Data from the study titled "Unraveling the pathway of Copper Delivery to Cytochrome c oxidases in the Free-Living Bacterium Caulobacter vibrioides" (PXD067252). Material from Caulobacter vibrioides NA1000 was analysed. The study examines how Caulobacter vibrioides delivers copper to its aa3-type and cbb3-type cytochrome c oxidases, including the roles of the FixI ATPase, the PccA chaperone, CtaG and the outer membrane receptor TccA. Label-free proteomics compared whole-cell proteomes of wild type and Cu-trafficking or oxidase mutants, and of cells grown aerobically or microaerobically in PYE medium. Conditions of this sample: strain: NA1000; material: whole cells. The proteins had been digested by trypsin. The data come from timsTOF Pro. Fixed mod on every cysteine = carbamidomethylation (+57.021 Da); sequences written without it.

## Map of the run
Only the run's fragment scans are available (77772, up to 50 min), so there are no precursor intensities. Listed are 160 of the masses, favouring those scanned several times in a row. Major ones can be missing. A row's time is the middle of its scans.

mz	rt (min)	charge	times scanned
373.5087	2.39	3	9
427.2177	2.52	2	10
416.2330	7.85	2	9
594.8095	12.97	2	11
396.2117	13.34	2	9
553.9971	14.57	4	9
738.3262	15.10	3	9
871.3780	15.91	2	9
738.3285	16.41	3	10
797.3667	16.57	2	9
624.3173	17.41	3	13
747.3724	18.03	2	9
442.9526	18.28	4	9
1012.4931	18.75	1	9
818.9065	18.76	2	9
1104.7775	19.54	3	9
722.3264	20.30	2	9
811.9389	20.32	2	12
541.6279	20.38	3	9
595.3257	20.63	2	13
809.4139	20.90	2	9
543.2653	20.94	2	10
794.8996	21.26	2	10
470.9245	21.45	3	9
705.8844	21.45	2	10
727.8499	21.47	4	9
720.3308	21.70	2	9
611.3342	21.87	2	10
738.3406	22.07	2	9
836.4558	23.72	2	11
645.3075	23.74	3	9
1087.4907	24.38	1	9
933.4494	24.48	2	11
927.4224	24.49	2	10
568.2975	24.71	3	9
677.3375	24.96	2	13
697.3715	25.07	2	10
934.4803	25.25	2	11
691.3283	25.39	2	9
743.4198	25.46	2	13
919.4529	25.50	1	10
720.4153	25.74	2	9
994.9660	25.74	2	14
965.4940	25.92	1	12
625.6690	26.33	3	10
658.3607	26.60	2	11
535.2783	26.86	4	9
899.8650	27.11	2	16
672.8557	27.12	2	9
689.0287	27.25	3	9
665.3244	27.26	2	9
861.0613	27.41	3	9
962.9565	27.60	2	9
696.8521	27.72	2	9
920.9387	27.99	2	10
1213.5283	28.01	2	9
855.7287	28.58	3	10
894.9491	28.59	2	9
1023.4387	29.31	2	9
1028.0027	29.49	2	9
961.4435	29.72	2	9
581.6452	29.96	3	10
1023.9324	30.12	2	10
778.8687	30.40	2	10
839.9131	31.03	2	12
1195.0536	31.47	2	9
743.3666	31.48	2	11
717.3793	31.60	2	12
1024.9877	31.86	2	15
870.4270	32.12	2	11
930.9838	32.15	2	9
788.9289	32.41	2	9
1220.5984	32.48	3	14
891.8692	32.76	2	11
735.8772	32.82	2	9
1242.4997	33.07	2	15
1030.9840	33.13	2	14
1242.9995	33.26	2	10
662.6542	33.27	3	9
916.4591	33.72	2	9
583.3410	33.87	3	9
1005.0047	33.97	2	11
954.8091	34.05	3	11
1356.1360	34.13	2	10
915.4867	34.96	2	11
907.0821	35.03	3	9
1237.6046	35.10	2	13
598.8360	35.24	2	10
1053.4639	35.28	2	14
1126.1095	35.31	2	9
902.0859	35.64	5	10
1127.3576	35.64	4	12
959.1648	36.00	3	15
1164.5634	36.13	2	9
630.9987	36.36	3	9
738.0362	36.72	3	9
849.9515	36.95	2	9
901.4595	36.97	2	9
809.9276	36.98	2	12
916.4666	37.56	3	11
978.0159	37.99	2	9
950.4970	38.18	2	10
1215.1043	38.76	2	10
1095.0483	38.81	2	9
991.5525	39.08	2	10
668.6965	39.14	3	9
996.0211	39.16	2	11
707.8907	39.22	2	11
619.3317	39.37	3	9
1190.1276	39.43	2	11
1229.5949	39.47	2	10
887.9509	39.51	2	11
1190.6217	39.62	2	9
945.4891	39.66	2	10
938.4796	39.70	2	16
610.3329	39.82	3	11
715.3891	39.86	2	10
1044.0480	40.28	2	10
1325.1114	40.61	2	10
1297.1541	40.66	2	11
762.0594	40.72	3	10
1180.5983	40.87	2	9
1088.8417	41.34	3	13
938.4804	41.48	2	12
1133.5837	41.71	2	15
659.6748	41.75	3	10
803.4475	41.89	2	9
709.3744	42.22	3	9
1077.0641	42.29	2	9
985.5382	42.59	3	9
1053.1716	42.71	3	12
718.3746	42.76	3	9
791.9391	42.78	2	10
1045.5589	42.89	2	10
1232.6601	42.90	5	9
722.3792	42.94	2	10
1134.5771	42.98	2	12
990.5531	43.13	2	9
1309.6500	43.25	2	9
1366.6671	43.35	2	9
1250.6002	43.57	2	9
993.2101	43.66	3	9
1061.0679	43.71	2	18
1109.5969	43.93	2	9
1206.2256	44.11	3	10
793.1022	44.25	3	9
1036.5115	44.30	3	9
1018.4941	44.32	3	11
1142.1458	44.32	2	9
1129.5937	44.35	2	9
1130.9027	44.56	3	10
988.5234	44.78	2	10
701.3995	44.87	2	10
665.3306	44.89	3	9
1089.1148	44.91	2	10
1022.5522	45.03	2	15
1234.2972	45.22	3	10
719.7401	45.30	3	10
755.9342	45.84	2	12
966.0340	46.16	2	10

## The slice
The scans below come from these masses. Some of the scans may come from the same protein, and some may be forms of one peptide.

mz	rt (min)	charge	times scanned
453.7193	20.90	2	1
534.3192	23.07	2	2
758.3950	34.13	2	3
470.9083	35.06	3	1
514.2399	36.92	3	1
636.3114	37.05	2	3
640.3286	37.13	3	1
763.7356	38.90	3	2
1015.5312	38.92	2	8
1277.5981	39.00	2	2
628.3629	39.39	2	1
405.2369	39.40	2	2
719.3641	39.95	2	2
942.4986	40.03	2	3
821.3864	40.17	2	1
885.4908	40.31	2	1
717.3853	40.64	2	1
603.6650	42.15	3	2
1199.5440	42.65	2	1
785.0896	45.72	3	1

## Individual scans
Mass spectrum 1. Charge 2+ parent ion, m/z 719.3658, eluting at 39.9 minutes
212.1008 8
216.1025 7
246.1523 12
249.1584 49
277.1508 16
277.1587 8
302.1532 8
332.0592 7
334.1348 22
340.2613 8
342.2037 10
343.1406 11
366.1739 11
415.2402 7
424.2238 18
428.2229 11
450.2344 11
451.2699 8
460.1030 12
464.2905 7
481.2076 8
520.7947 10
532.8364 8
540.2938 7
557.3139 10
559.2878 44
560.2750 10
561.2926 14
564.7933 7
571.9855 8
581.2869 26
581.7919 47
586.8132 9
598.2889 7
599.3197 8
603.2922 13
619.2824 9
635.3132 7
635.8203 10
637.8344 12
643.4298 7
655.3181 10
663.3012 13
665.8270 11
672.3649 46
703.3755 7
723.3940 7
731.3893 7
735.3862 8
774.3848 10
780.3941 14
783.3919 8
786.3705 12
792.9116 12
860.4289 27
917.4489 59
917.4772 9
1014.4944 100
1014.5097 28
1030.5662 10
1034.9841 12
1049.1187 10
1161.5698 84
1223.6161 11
Candidate peptides:
- YIFPGGMLPSEAR | almost certain
From: Cyclopropane-fatty-acyl-phospholipid synthase (CCNA_01494, A0A0H3C6R6)
Identified fragments: y2 at 246.15 | y5 at 559.29 | y6 at 672.36 | y8 at 860.43 | y9 at 917.45 | y10 at 1014.51 | y11 at 1161.57 | y11++ at 581.29 | y12++ at 637.83 | b2 at 277.15 | b3 at 424.22 | b6 at 635.31 | y7-NH3 at 786.37 | a2 at 249.16 | internal PGG at 212.10 | internal GML at 302.15 | internal PGGM at 343.14

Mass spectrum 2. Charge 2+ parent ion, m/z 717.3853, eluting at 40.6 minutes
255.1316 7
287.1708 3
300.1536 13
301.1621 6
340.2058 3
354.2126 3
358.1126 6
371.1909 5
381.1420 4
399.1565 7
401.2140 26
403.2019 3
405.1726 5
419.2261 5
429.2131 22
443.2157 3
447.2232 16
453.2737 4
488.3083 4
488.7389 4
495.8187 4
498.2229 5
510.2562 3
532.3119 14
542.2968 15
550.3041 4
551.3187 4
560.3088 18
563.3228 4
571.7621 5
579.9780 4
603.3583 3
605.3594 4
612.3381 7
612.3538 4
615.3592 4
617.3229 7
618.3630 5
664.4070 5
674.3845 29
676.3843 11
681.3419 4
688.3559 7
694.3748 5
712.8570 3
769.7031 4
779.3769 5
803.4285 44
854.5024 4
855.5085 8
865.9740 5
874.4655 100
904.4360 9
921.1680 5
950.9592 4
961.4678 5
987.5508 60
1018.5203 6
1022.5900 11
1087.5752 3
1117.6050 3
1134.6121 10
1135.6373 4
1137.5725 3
Candidate peptides:
- EGLFIAEGETVLR | highly likely
From: 23S rRNA methyltransferase (CCNA_02399, A0A0H3C8Z3)
Identified fragments: y6 at 674.38 | y7 at 803.43 | y8 at 874.47 | y9 at 987.55 | y10 at 1134.61 | b3 at 300.15 | b4 at 447.22 | b5 at 560.31 | y10-NH3 at 1117.61 | b4-H2O at 429.21 | b5-H2O at 542.30 | a4 at 419.23 | a5 at 532.31 | internal IAEG at 371.19

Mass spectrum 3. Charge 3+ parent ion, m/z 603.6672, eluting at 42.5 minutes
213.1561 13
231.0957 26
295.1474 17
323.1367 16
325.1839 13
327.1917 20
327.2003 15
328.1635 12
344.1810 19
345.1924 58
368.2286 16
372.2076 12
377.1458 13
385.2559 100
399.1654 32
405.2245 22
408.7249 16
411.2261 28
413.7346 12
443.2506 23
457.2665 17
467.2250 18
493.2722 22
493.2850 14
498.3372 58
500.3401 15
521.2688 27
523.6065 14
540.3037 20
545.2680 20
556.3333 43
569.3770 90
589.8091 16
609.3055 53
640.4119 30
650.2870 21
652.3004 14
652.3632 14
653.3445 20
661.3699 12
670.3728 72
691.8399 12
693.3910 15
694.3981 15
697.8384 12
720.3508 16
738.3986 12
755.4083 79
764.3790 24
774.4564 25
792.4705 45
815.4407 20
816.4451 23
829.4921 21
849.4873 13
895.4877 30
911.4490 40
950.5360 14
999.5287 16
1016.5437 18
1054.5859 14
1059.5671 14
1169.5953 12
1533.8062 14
Candidate peptides:
- LLEHLSVFDN[Deamidated]AALPLR | more likely than not
- LLEHLSVFDNAALPLR via the M+1 peak | less likely
From: Cell division ATP-binding protein FtsE (ftsE, A0A0H3CBQ9)
Identified fragments (top candidate): y3 at 385.26 | y4 at 498.34 | y5 at 569.38 | y6 at 640.41 | b4 at 493.27 | b6 at 693.39 | b7 at 792.47 | b10 at 1169.60 | y3-NH3 at 368.23 | y9-H2O at 999.53 | b7-H2O at 774.46 | internal EHLS at 467.23

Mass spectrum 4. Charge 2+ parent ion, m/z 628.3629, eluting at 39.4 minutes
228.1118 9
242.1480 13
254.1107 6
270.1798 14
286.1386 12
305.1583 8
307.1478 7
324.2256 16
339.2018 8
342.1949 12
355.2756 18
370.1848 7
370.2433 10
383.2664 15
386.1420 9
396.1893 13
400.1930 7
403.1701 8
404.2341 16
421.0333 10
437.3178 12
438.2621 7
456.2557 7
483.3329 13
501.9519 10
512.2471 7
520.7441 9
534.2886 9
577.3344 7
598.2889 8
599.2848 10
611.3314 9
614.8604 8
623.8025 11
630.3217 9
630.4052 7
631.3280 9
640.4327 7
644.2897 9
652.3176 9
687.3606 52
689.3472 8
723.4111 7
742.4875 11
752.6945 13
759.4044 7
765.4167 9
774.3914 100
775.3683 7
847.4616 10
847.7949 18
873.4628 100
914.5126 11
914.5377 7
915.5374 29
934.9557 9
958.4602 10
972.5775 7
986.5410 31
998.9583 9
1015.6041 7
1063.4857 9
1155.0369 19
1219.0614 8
Candidate peptides:
- LGVLVSGNPLMR | highly likely
From: Cyclopropane-fatty-acyl-phospholipid synthase (CCNA_01494, A0A0H3C6R6)
Identified fragments: y6 at 687.36 | y7 at 774.39 | y8 at 873.46 | y9 at 986.54 | b3 at 270.18 | b4 at 383.27 | b8-NH3 at 723.41

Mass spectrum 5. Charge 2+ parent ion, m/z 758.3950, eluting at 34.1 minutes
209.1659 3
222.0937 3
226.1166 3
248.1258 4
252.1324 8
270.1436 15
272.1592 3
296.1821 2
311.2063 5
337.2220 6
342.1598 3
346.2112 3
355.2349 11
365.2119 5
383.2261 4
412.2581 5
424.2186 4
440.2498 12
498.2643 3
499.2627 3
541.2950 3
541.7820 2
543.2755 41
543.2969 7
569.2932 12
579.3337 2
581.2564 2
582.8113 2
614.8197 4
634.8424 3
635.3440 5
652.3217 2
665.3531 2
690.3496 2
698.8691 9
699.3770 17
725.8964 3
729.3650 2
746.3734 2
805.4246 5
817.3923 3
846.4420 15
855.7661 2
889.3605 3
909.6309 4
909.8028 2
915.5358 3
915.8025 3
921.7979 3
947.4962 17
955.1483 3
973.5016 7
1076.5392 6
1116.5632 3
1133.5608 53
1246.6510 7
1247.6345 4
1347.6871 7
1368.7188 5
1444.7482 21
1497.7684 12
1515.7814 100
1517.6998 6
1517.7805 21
Candidate peptides: no confident match

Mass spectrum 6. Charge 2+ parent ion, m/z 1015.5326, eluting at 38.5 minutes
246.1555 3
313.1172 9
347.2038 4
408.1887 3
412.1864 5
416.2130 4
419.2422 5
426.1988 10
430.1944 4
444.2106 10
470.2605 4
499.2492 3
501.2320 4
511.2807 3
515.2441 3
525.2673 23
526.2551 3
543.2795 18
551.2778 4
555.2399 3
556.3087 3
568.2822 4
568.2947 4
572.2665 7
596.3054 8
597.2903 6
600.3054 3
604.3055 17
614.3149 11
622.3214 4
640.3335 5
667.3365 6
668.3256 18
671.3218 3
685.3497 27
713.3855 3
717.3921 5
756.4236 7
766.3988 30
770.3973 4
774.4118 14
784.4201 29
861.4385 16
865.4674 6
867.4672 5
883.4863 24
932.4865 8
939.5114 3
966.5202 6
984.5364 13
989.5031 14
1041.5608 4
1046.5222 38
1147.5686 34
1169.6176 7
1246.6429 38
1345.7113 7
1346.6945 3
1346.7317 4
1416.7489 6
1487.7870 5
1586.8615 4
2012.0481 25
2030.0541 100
Candidate peptides:
- LDNTVAAVVTGGASGLGEATAR | almost certain
From: 3-hydroxyacyl CoA dehydrogenase (CCNA_00123, A0A0H3C4J0)
Identified fragments: y2 at 246.16 | y3 at 347.20 | y6 at 604.31 | y7 at 717.39 | y8 at 774.41 | y9 at 861.44 | y10 at 932.49 | y11 at 989.50 | y12 at 1046.52 | y13 at 1147.57 | y14 at 1246.64 | y15 at 1345.71 | y16 at 1416.75 | y17 at 1487.79 | y18 at 1586.86 | b4 at 444.21 | b5 at 543.28 | b6 at 614.31 | b7 at 685.35 | b8 at 784.42 | b9 at 883.49 | b10 at 984.54 | b11 at 1041.56 | b13 at 1169.62 | b4-H2O at 426.20 | b5-H2O at 525.27 | b5-NH3 at 526.26 | b6-H2O at 596.31 | b6-NH3 at 597.29 | b7-H2O at 667.34 | b7-NH3 at 668.33 | b10-H2O at 966.52 | a4 at 416.21 | a8 at 756.42 | precursor at 2030.05 | internal DNTV at 430.19

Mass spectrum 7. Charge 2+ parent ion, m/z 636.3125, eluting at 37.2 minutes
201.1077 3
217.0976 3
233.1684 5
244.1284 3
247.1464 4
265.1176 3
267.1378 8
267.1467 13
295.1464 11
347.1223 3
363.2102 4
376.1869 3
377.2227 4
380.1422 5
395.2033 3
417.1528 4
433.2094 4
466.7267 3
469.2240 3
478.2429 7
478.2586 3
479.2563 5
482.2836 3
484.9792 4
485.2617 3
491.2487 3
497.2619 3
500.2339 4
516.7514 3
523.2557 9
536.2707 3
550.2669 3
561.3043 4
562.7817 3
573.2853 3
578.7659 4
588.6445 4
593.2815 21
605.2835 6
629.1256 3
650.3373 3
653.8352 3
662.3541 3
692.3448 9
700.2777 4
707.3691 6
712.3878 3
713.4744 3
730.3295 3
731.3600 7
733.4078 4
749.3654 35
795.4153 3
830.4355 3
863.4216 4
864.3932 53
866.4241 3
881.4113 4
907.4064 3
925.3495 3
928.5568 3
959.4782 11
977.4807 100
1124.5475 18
Candidate peptides: none found

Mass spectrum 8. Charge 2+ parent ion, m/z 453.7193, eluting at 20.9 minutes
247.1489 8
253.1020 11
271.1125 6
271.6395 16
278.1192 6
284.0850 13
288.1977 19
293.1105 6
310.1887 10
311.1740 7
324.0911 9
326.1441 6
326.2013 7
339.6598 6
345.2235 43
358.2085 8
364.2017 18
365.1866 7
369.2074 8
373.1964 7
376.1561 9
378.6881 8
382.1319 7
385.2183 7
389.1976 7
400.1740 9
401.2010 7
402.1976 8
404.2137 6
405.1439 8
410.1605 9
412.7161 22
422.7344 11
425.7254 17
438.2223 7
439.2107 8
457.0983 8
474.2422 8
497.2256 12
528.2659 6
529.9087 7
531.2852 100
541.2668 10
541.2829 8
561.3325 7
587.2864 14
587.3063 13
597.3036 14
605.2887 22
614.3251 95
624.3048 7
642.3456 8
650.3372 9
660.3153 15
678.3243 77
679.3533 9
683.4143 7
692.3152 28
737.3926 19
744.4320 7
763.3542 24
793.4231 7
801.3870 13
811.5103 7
Candidate peptides:
- DLM[Oxidation]GEGIR | highly likely
From: 3-hydroxyacyl CoA dehydrogenase (CCNA_00123, A0A0H3C4J0)
Identified fragments: y2 at 288.20 | y3 at 345.22 | y5 at 531.29 | y6 at 678.32 | y6++ at 339.66 | b3 at 376.16 | y6-CH4SO at 614.33 | y6-H2O at 660.32

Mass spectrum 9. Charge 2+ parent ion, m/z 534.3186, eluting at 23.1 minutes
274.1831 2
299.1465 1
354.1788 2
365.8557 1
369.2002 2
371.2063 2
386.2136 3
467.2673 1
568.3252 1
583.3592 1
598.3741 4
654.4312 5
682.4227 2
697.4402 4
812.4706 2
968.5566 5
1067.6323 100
Candidate peptides:
- VRDVLVPGGR | almost certain
From: Cyclopropane-fatty-acyl-phospholipid synthase (CCNA_01494, A0A0H3C6R6)
Identified fragments: y4 at 386.21 | y6 at 598.37 | y7 at 697.44 | y8 at 812.47 | y9 at 968.56 | b3 at 371.21 | b5 at 583.36 | b6 at 682.42 | b3-NH3 at 354.18 | a6 at 654.43 | precursor at 1067.63

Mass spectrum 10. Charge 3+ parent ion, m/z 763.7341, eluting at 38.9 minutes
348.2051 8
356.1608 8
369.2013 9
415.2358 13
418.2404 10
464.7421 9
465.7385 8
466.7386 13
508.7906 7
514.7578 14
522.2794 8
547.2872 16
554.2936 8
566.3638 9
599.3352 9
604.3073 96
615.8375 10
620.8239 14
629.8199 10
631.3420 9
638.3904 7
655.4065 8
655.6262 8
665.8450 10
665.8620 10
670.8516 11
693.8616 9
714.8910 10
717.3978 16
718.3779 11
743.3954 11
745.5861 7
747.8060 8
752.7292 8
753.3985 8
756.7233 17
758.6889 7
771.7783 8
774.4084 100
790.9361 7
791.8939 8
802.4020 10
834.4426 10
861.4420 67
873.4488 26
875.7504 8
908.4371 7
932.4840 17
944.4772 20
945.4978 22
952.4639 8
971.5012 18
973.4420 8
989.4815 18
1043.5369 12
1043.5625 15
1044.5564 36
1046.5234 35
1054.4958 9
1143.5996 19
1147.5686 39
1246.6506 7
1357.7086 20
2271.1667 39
Against scan 6, the neutral mass is about 259.13 Da heavier. Recurring here: that scan's y7, y8, y9, y10, y11, y12, y13 and y14. Shifted by that mass: scan 6's b5 to 802.40 (b7 here), b6 to 873.45 (b8 here), b7 to 944.48 (b9 here), b8 to 1043.56 (b10 here).
Candidate peptides:
- MKLDNTVAAVVTGGASGLGEATAR | almost certain
From: 3-hydroxyacyl CoA dehydrogenase (CCNA_00123, A0A0H3C4J0)
Identified fragments: y4 at 418.24 | y5 at 547.29 | y6 at 604.31 | y7 at 717.40 | y8 at 774.41 | y9 at 861.44 | y10 at 932.48 | y10++ at 466.74 | y11 at 989.48 | y12 at 1046.52 | y13 at 1147.57 | y14 at 1246.65 | b7 at 802.40 | b8 at 873.45 | b9 at 944.48 | b10 at 1043.56 | b10++ at 522.28 | b14 at 1357.71 | b15++ at 714.89 | y11-H2O at 971.50 | y12-H2O++ at 514.76 | b14-NH3++ at 670.85 | b18-H2O++ at 834.44

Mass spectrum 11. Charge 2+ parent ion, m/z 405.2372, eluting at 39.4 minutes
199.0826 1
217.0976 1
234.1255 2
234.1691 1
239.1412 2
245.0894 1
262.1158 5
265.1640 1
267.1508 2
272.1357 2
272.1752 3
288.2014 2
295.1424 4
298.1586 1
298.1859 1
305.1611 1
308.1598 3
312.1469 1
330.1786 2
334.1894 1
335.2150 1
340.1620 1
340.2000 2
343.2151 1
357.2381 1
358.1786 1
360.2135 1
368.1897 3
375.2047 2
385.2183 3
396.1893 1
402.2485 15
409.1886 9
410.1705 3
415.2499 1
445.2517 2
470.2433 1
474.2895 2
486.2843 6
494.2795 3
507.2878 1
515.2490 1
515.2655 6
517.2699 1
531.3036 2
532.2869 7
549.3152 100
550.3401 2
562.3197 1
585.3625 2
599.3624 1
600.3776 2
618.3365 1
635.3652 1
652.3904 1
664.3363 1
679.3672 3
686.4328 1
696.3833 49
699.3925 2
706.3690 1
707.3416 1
Candidate peptides:
- LFFVAGR | almost certain
From: Uncharacterized protein (CC_2086, Q9A6K7)
Identified fragments: y4 at 402.25 | y5 at 549.32 | y6 at 696.38 | b4 at 507.29 | b6 at 635.37 | y4-NH3 at 385.22 | y5-NH3 at 532.29 | y6-NH3 at 679.37 | internal FF-CO at 267.15 | internal FF at 295.14 | internal FVAG at 375.20

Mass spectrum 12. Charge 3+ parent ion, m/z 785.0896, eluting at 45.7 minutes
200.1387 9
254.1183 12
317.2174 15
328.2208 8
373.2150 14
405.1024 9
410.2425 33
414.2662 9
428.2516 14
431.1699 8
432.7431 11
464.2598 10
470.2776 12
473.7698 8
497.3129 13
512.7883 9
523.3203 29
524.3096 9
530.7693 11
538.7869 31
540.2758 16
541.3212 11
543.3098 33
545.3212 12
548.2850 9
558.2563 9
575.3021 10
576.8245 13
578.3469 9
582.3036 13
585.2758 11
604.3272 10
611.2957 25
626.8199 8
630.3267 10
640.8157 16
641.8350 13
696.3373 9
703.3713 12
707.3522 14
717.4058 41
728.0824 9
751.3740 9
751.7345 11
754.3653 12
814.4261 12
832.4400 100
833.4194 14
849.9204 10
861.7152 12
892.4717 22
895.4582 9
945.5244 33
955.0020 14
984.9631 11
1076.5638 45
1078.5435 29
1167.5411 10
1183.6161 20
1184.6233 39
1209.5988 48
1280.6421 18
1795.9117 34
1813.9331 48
Candidate peptides:
- VNTILPGIFNTPLMNNAPEAVK | about even
From: 3-hydroxyacyl CoA dehydrogenase (CCNA_00123, A0A0H3C4J0), if the peptide is right
Identified fragments: y3 at 317.22 | y5 at 543.31 | y11 at 1183.62 | b4 at 428.25 | y16-NH3++ at 849.92 | y17-NH3 at 1795.91 | y18-NH3++ at 955.00 | b4-H2O at 410.24 | b5-H2O at 523.32 | b5-NH3 at 524.31

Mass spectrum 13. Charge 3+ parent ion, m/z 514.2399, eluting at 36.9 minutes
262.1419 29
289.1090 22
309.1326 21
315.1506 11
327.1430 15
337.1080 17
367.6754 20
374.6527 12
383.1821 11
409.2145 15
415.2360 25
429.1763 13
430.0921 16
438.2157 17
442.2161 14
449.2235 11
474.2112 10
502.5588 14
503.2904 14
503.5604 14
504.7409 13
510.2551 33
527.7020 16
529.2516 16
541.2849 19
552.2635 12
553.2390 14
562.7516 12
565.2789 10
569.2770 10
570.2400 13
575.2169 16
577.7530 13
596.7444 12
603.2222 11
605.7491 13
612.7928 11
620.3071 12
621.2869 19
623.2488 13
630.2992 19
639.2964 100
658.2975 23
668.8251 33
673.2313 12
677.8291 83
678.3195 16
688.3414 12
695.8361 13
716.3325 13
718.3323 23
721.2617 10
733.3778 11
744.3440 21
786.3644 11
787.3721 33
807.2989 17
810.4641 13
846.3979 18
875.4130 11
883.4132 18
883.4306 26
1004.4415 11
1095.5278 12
Candidate peptides:
- DAWREPFETFDK | almost certain
From: NagC-family transcriptional regulator (CCNA_01870, A0A0H3C8D7)
Identified fragments: y2 at 262.14 | y3 at 409.21 | y4 at 510.26 | y5 at 639.30 | y6 at 786.36 | y7 at 883.41 | y7++ at 442.22 | y10++ at 677.83 | b4 at 529.25 | b5 at 658.30 | y5-H2O at 621.29 | y10-H2O++ at 668.83 | a5 at 630.30

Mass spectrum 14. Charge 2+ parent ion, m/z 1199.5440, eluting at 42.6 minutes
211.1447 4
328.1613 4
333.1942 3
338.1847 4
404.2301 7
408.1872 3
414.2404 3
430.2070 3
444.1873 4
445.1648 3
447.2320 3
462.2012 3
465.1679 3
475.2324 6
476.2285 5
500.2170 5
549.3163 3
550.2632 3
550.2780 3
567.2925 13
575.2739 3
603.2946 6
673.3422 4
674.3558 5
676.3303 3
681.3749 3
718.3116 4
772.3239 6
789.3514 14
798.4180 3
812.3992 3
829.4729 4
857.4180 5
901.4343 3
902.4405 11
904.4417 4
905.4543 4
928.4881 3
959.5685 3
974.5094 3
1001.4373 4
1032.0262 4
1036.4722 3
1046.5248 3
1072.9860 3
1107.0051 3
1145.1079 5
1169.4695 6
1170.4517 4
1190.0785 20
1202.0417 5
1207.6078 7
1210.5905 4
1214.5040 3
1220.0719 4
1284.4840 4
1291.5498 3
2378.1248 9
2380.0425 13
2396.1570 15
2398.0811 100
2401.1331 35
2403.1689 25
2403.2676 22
Candidate peptides:
- NAAAFGADAIVLDADCCDPLYR | highly likely
From: 23S rRNA methyltransferase (CCNA_02399, A0A0H3C8Z3)
Identified fragments: y2 at 338.18 | y9 at 1169.47 | y10 at 1284.48 | y20++ at 1107.01 | b4 at 328.16 | b5 at 475.23 | b7 at 603.29 | b8 at 718.31 | b9 at 789.35 | b10 at 902.44 | b9-NH3 at 772.32 | a5 at 447.23 | precursor at 2398.08

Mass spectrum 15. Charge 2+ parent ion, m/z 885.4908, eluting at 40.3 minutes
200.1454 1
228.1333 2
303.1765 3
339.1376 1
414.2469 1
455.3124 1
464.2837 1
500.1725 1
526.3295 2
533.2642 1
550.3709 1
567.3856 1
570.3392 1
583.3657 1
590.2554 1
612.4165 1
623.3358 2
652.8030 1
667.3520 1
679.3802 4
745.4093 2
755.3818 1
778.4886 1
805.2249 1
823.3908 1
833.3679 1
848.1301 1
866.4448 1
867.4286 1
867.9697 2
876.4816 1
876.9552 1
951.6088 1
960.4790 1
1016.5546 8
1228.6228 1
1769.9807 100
Candidate peptides:
- LIADLLDRDLVTEGAR | highly likely
From: NagC-family transcriptional regulator (CCNA_01870, A0A0H3C8D7)
Identified fragments: y3 at 303.18 | y5 at 533.26 | y7 at 745.41 | y9 at 1016.55 | y12++ at 679.38 | b5 at 526.33 | precursor-H2O++ at 876.48 | precursor at 1769.98

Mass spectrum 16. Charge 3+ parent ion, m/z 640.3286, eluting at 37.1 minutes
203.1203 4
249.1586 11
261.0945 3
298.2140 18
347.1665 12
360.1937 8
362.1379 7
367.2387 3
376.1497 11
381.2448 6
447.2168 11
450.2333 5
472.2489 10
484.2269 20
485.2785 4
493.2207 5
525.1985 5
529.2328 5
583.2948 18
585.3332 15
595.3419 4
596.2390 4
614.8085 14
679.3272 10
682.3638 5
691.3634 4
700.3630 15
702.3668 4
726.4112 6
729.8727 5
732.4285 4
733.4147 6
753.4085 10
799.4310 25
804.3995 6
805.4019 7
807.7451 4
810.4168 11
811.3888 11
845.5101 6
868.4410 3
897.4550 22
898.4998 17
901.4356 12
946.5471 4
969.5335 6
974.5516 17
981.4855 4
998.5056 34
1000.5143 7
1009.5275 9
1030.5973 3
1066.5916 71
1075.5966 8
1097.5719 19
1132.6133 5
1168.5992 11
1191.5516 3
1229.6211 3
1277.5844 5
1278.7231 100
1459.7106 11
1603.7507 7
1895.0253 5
Candidate peptides:
- ALLYTEMVTSGAVVHGDR | almost certain
From: tRNA-dihydrouridine(20/20a) synthase (dusA, A0A0H3C7X0)
Identified fragments: y3 at 347.17 | y4 at 484.23 | y5 at 583.29 | y6 at 682.36 | y7 at 753.41 | y8 at 810.42 | y9 at 897.46 | y10 at 998.51 | y11 at 1097.57 | y12++ at 614.81 | y13++ at 679.33 | y15++ at 811.39 | b3 at 298.21 | b6 at 691.36 | y10-NH3 at 981.49 | y15-H2O at 1603.75 | b7-H2O at 804.40 | internal TEM at 362.14 | internal YTEM at 525.20
Looks chimeric with: LRPFFALETGK (2+), giving b7 at 845.51 | b8 at 974.55 | b9 at 1075.60 | b10 at 1132.61

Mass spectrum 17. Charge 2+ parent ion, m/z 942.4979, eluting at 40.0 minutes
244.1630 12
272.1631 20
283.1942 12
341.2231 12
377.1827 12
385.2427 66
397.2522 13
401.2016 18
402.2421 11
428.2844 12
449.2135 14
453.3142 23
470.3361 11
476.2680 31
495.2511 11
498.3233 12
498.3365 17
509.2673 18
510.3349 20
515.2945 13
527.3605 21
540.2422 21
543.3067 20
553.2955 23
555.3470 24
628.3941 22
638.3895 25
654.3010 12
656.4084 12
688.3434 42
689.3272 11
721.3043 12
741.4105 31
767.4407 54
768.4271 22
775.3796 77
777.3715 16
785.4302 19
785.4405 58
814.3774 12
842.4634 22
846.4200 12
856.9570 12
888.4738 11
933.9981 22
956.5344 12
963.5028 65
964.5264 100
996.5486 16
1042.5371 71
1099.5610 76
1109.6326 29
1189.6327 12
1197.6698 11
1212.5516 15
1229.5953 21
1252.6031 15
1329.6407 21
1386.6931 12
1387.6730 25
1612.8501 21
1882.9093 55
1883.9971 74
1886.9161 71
Candidate peptides:
- TAVLLGTEGPGLSPDVMAR | almost certain
From: 23S rRNA methyltransferase (CCNA_02399, A0A0H3C8Z3)
Identified fragments: y4 at 476.27 | y6 at 688.34 | y7 at 775.38 | y8 at 888.47 | y10 at 1042.54 | y11 at 1099.56 | y13 at 1329.64 | y14 at 1386.69 | y16 at 1612.85 | b3 at 272.16 | b4 at 385.24 | b5 at 498.32 | b6 at 555.35 | b7 at 656.41 | b8 at 785.44 | b9 at 842.46 | b11 at 996.55 | b12 at 1109.63 | b7-H2O at 638.39 | b8-H2O at 767.44 | a3 at 244.16 | a5 at 470.34 | a6 at 527.36 | precursor-NH3++ at 934.00 | precursor at 1884.00 | internal LGTE at 401.20

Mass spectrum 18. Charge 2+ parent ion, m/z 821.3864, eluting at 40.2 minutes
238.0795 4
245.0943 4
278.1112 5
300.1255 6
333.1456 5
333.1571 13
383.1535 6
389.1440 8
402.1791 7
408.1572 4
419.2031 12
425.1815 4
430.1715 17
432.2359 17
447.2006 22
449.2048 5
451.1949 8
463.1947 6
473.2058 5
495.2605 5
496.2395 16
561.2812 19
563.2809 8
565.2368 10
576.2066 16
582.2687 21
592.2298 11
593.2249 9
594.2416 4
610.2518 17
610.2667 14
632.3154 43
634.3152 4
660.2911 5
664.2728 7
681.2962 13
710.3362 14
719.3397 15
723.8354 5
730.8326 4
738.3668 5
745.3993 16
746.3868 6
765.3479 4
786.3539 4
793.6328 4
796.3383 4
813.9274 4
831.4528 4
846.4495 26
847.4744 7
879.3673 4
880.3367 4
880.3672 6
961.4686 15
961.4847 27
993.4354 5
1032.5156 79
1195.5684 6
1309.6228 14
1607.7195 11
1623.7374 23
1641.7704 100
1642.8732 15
Candidate peptides:
- FGQNYADTLAEWAR | almost certain
From: Cyclopropane-fatty-acyl-phospholipid synthase (CCNA_01494, A0A0H3C6R6)
Identified fragments: y3 at 432.24 | y4 at 561.28 | y5 at 632.32 | y6 at 745.40 | y7 at 846.45 | y8 at 961.47 | y9 at 1032.52 | y10 at 1195.57 | y11 at 1309.62 | y12++ at 719.34 | b3 at 333.16 | b4 at 447.20 | b5 at 610.27 | b6 at 681.30 | b7 at 796.34 | y12-H2O++ at 710.34 | b4-NH3 at 430.17 | b6-NH3 at 664.27 | b8-H2O at 879.37 | b8-NH3 at 880.34 | b9-NH3 at 993.44 | a4 at 419.20 | a5 at 582.27 | precursor at 1641.77 | internal GQNY at 463.19

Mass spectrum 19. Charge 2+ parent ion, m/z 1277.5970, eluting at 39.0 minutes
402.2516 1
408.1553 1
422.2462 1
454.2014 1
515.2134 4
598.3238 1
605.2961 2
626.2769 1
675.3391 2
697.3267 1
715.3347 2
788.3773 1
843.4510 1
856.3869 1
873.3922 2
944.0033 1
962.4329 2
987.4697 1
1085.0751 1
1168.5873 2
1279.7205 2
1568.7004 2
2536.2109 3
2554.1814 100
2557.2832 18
Candidate peptides:
- AAGEDASLASLTVDYGAGETAGDLDGK | about even
From: PaaI-family thioesterase-like protein (CCNA_03564, A0A0H3CFA2), if the peptide is right
Identified fragments: y7 at 675.34 | y10 at 962.43 | y16 at 1568.70 | b6 at 515.21 | b8 at 715.33 | b10 at 873.39 | b8-H2O at 697.33 | b13-H2O at 1168.59 | precursor at 2554.18

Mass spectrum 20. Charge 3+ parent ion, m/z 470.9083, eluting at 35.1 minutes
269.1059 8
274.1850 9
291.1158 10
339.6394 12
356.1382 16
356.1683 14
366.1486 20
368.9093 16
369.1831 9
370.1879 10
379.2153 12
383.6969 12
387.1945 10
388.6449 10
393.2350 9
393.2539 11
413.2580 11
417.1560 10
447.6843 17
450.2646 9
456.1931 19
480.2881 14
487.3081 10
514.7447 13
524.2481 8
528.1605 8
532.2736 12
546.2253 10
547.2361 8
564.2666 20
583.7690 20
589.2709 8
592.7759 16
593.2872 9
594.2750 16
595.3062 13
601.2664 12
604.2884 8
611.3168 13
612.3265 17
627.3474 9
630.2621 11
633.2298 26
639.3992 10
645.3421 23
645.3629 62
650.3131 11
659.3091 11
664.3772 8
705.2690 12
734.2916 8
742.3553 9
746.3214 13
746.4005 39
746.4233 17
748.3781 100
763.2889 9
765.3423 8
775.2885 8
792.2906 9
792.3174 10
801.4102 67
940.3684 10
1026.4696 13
Candidate peptides:
- ILGTDYHMSFVK | almost certain
From: Uncharacterized protein (CCNA_00906, A0A0H3C6S5)
Identified fragments: y3 at 393.25 | y4 at 480.29 | y5 at 611.32 | y6 at 748.38 | y8 at 1026.47 | y9++ at 564.27 | y10++ at 592.78 | y10-H2O++ at 583.77 | internal HMS at 356.14 | internal MSF at 366.15

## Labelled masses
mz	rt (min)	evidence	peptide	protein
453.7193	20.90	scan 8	DLM[Oxidation]GEGIR	3-hydroxyacyl CoA dehydrogenase (A0A0H3C4J0)
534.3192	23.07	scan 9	VRDVLVPGGR	Cyclopropane-fatty-acyl-phospholipid synthase (A0A0H3C6R6)
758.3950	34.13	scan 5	unknown	-
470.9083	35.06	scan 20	ILGTDYHMSFVK	Uncharacterized protein (A0A0H3C6S5)
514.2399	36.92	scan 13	DAWREPFETFDK	NagC-family transcriptional regulator (A0A0H3C8D7)
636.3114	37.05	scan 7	unknown	-
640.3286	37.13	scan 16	ALLYTEMVTSGAVVHGDR	dusA
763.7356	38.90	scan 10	MKLDNTVAAVVTGGASGLGEATAR	3-hydroxyacyl CoA dehydrogenase (A0A0H3C4J0)
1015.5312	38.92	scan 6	LDNTVAAVVTGGASGLGEATAR	3-hydroxyacyl CoA dehydrogenase (A0A0H3C4J0)
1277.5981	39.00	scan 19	AAGEDASLASLTVDYGAGETAGDLDGK (uncertain)	PaaI-family thioesterase-like protein (A0A0H3CFA2), if the peptide is right
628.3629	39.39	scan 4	LGVLVSGNPLMR	Cyclopropane-fatty-acyl-phospholipid synthase (A0A0H3C6R6)
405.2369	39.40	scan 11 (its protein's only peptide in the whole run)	LFFVAGR	Uncharacterized protein (Q9A6K7) (rests on one peptide)
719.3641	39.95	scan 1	YIFPGGMLPSEAR	Cyclopropane-fatty-acyl-phospholipid synthase (A0A0H3C6R6)
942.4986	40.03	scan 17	TAVLLGTEGPGLSPDVMAR	23S rRNA methyltransferase (A0A0H3C8Z3)
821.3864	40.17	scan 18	FGQNYADTLAEWAR	Cyclopropane-fatty-acyl-phospholipid synthase (A0A0H3C6R6)
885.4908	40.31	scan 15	LIADLLDRDLVTEGAR	NagC-family transcriptional regulator (A0A0H3C8D7)
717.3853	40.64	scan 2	EGLFIAEGETVLR	23S rRNA methyltransferase (A0A0H3C8Z3)
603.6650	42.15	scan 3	LLEHLSVFDN[Deamidated]AALPLR (uncertain)	ftsE
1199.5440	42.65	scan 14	NAAAFGADAIVLDADCCDPLYR	23S rRNA methyltransferase (A0A0H3C8Z3)
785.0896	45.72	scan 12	VNTILPGIFNTPLMNNAPEAVK (uncertain)	3-hydroxyacyl CoA dehydrogenase (A0A0H3C4J0), if the peptide is right

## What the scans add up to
- Scans 1, 4, 9 and 18: 4 peptides of Cyclopropane-fatty-acyl-phospholipid synthase (CCNA_01494, A0A0H3C6R6). These scans cover residues 113-124, 287-296, 322-334 and 352-365 of its 413 residues.
- Scans 2, 14 and 17: 3 peptides of 23S rRNA methyltransferase (CCNA_02399, A0A0H3C8Z3). These scans cover residues 30-42, 141-162 and 217-235 of its 268 residues.
- Scans 6, 8 and 10: 3 peptides of 3-hydroxyacyl CoA dehydrogenase (CCNA_00123, A0A0H3C4J0). These scans cover residues 1-24 and 183-190 of its 260 residues. Scan 12 may belong here too.
- Scans 13 and 15: 2 peptides of NagC-family transcriptional regulator (CCNA_01870, A0A0H3C8D7). These scans cover residues 58-73 and 117-128 of its 384 residues.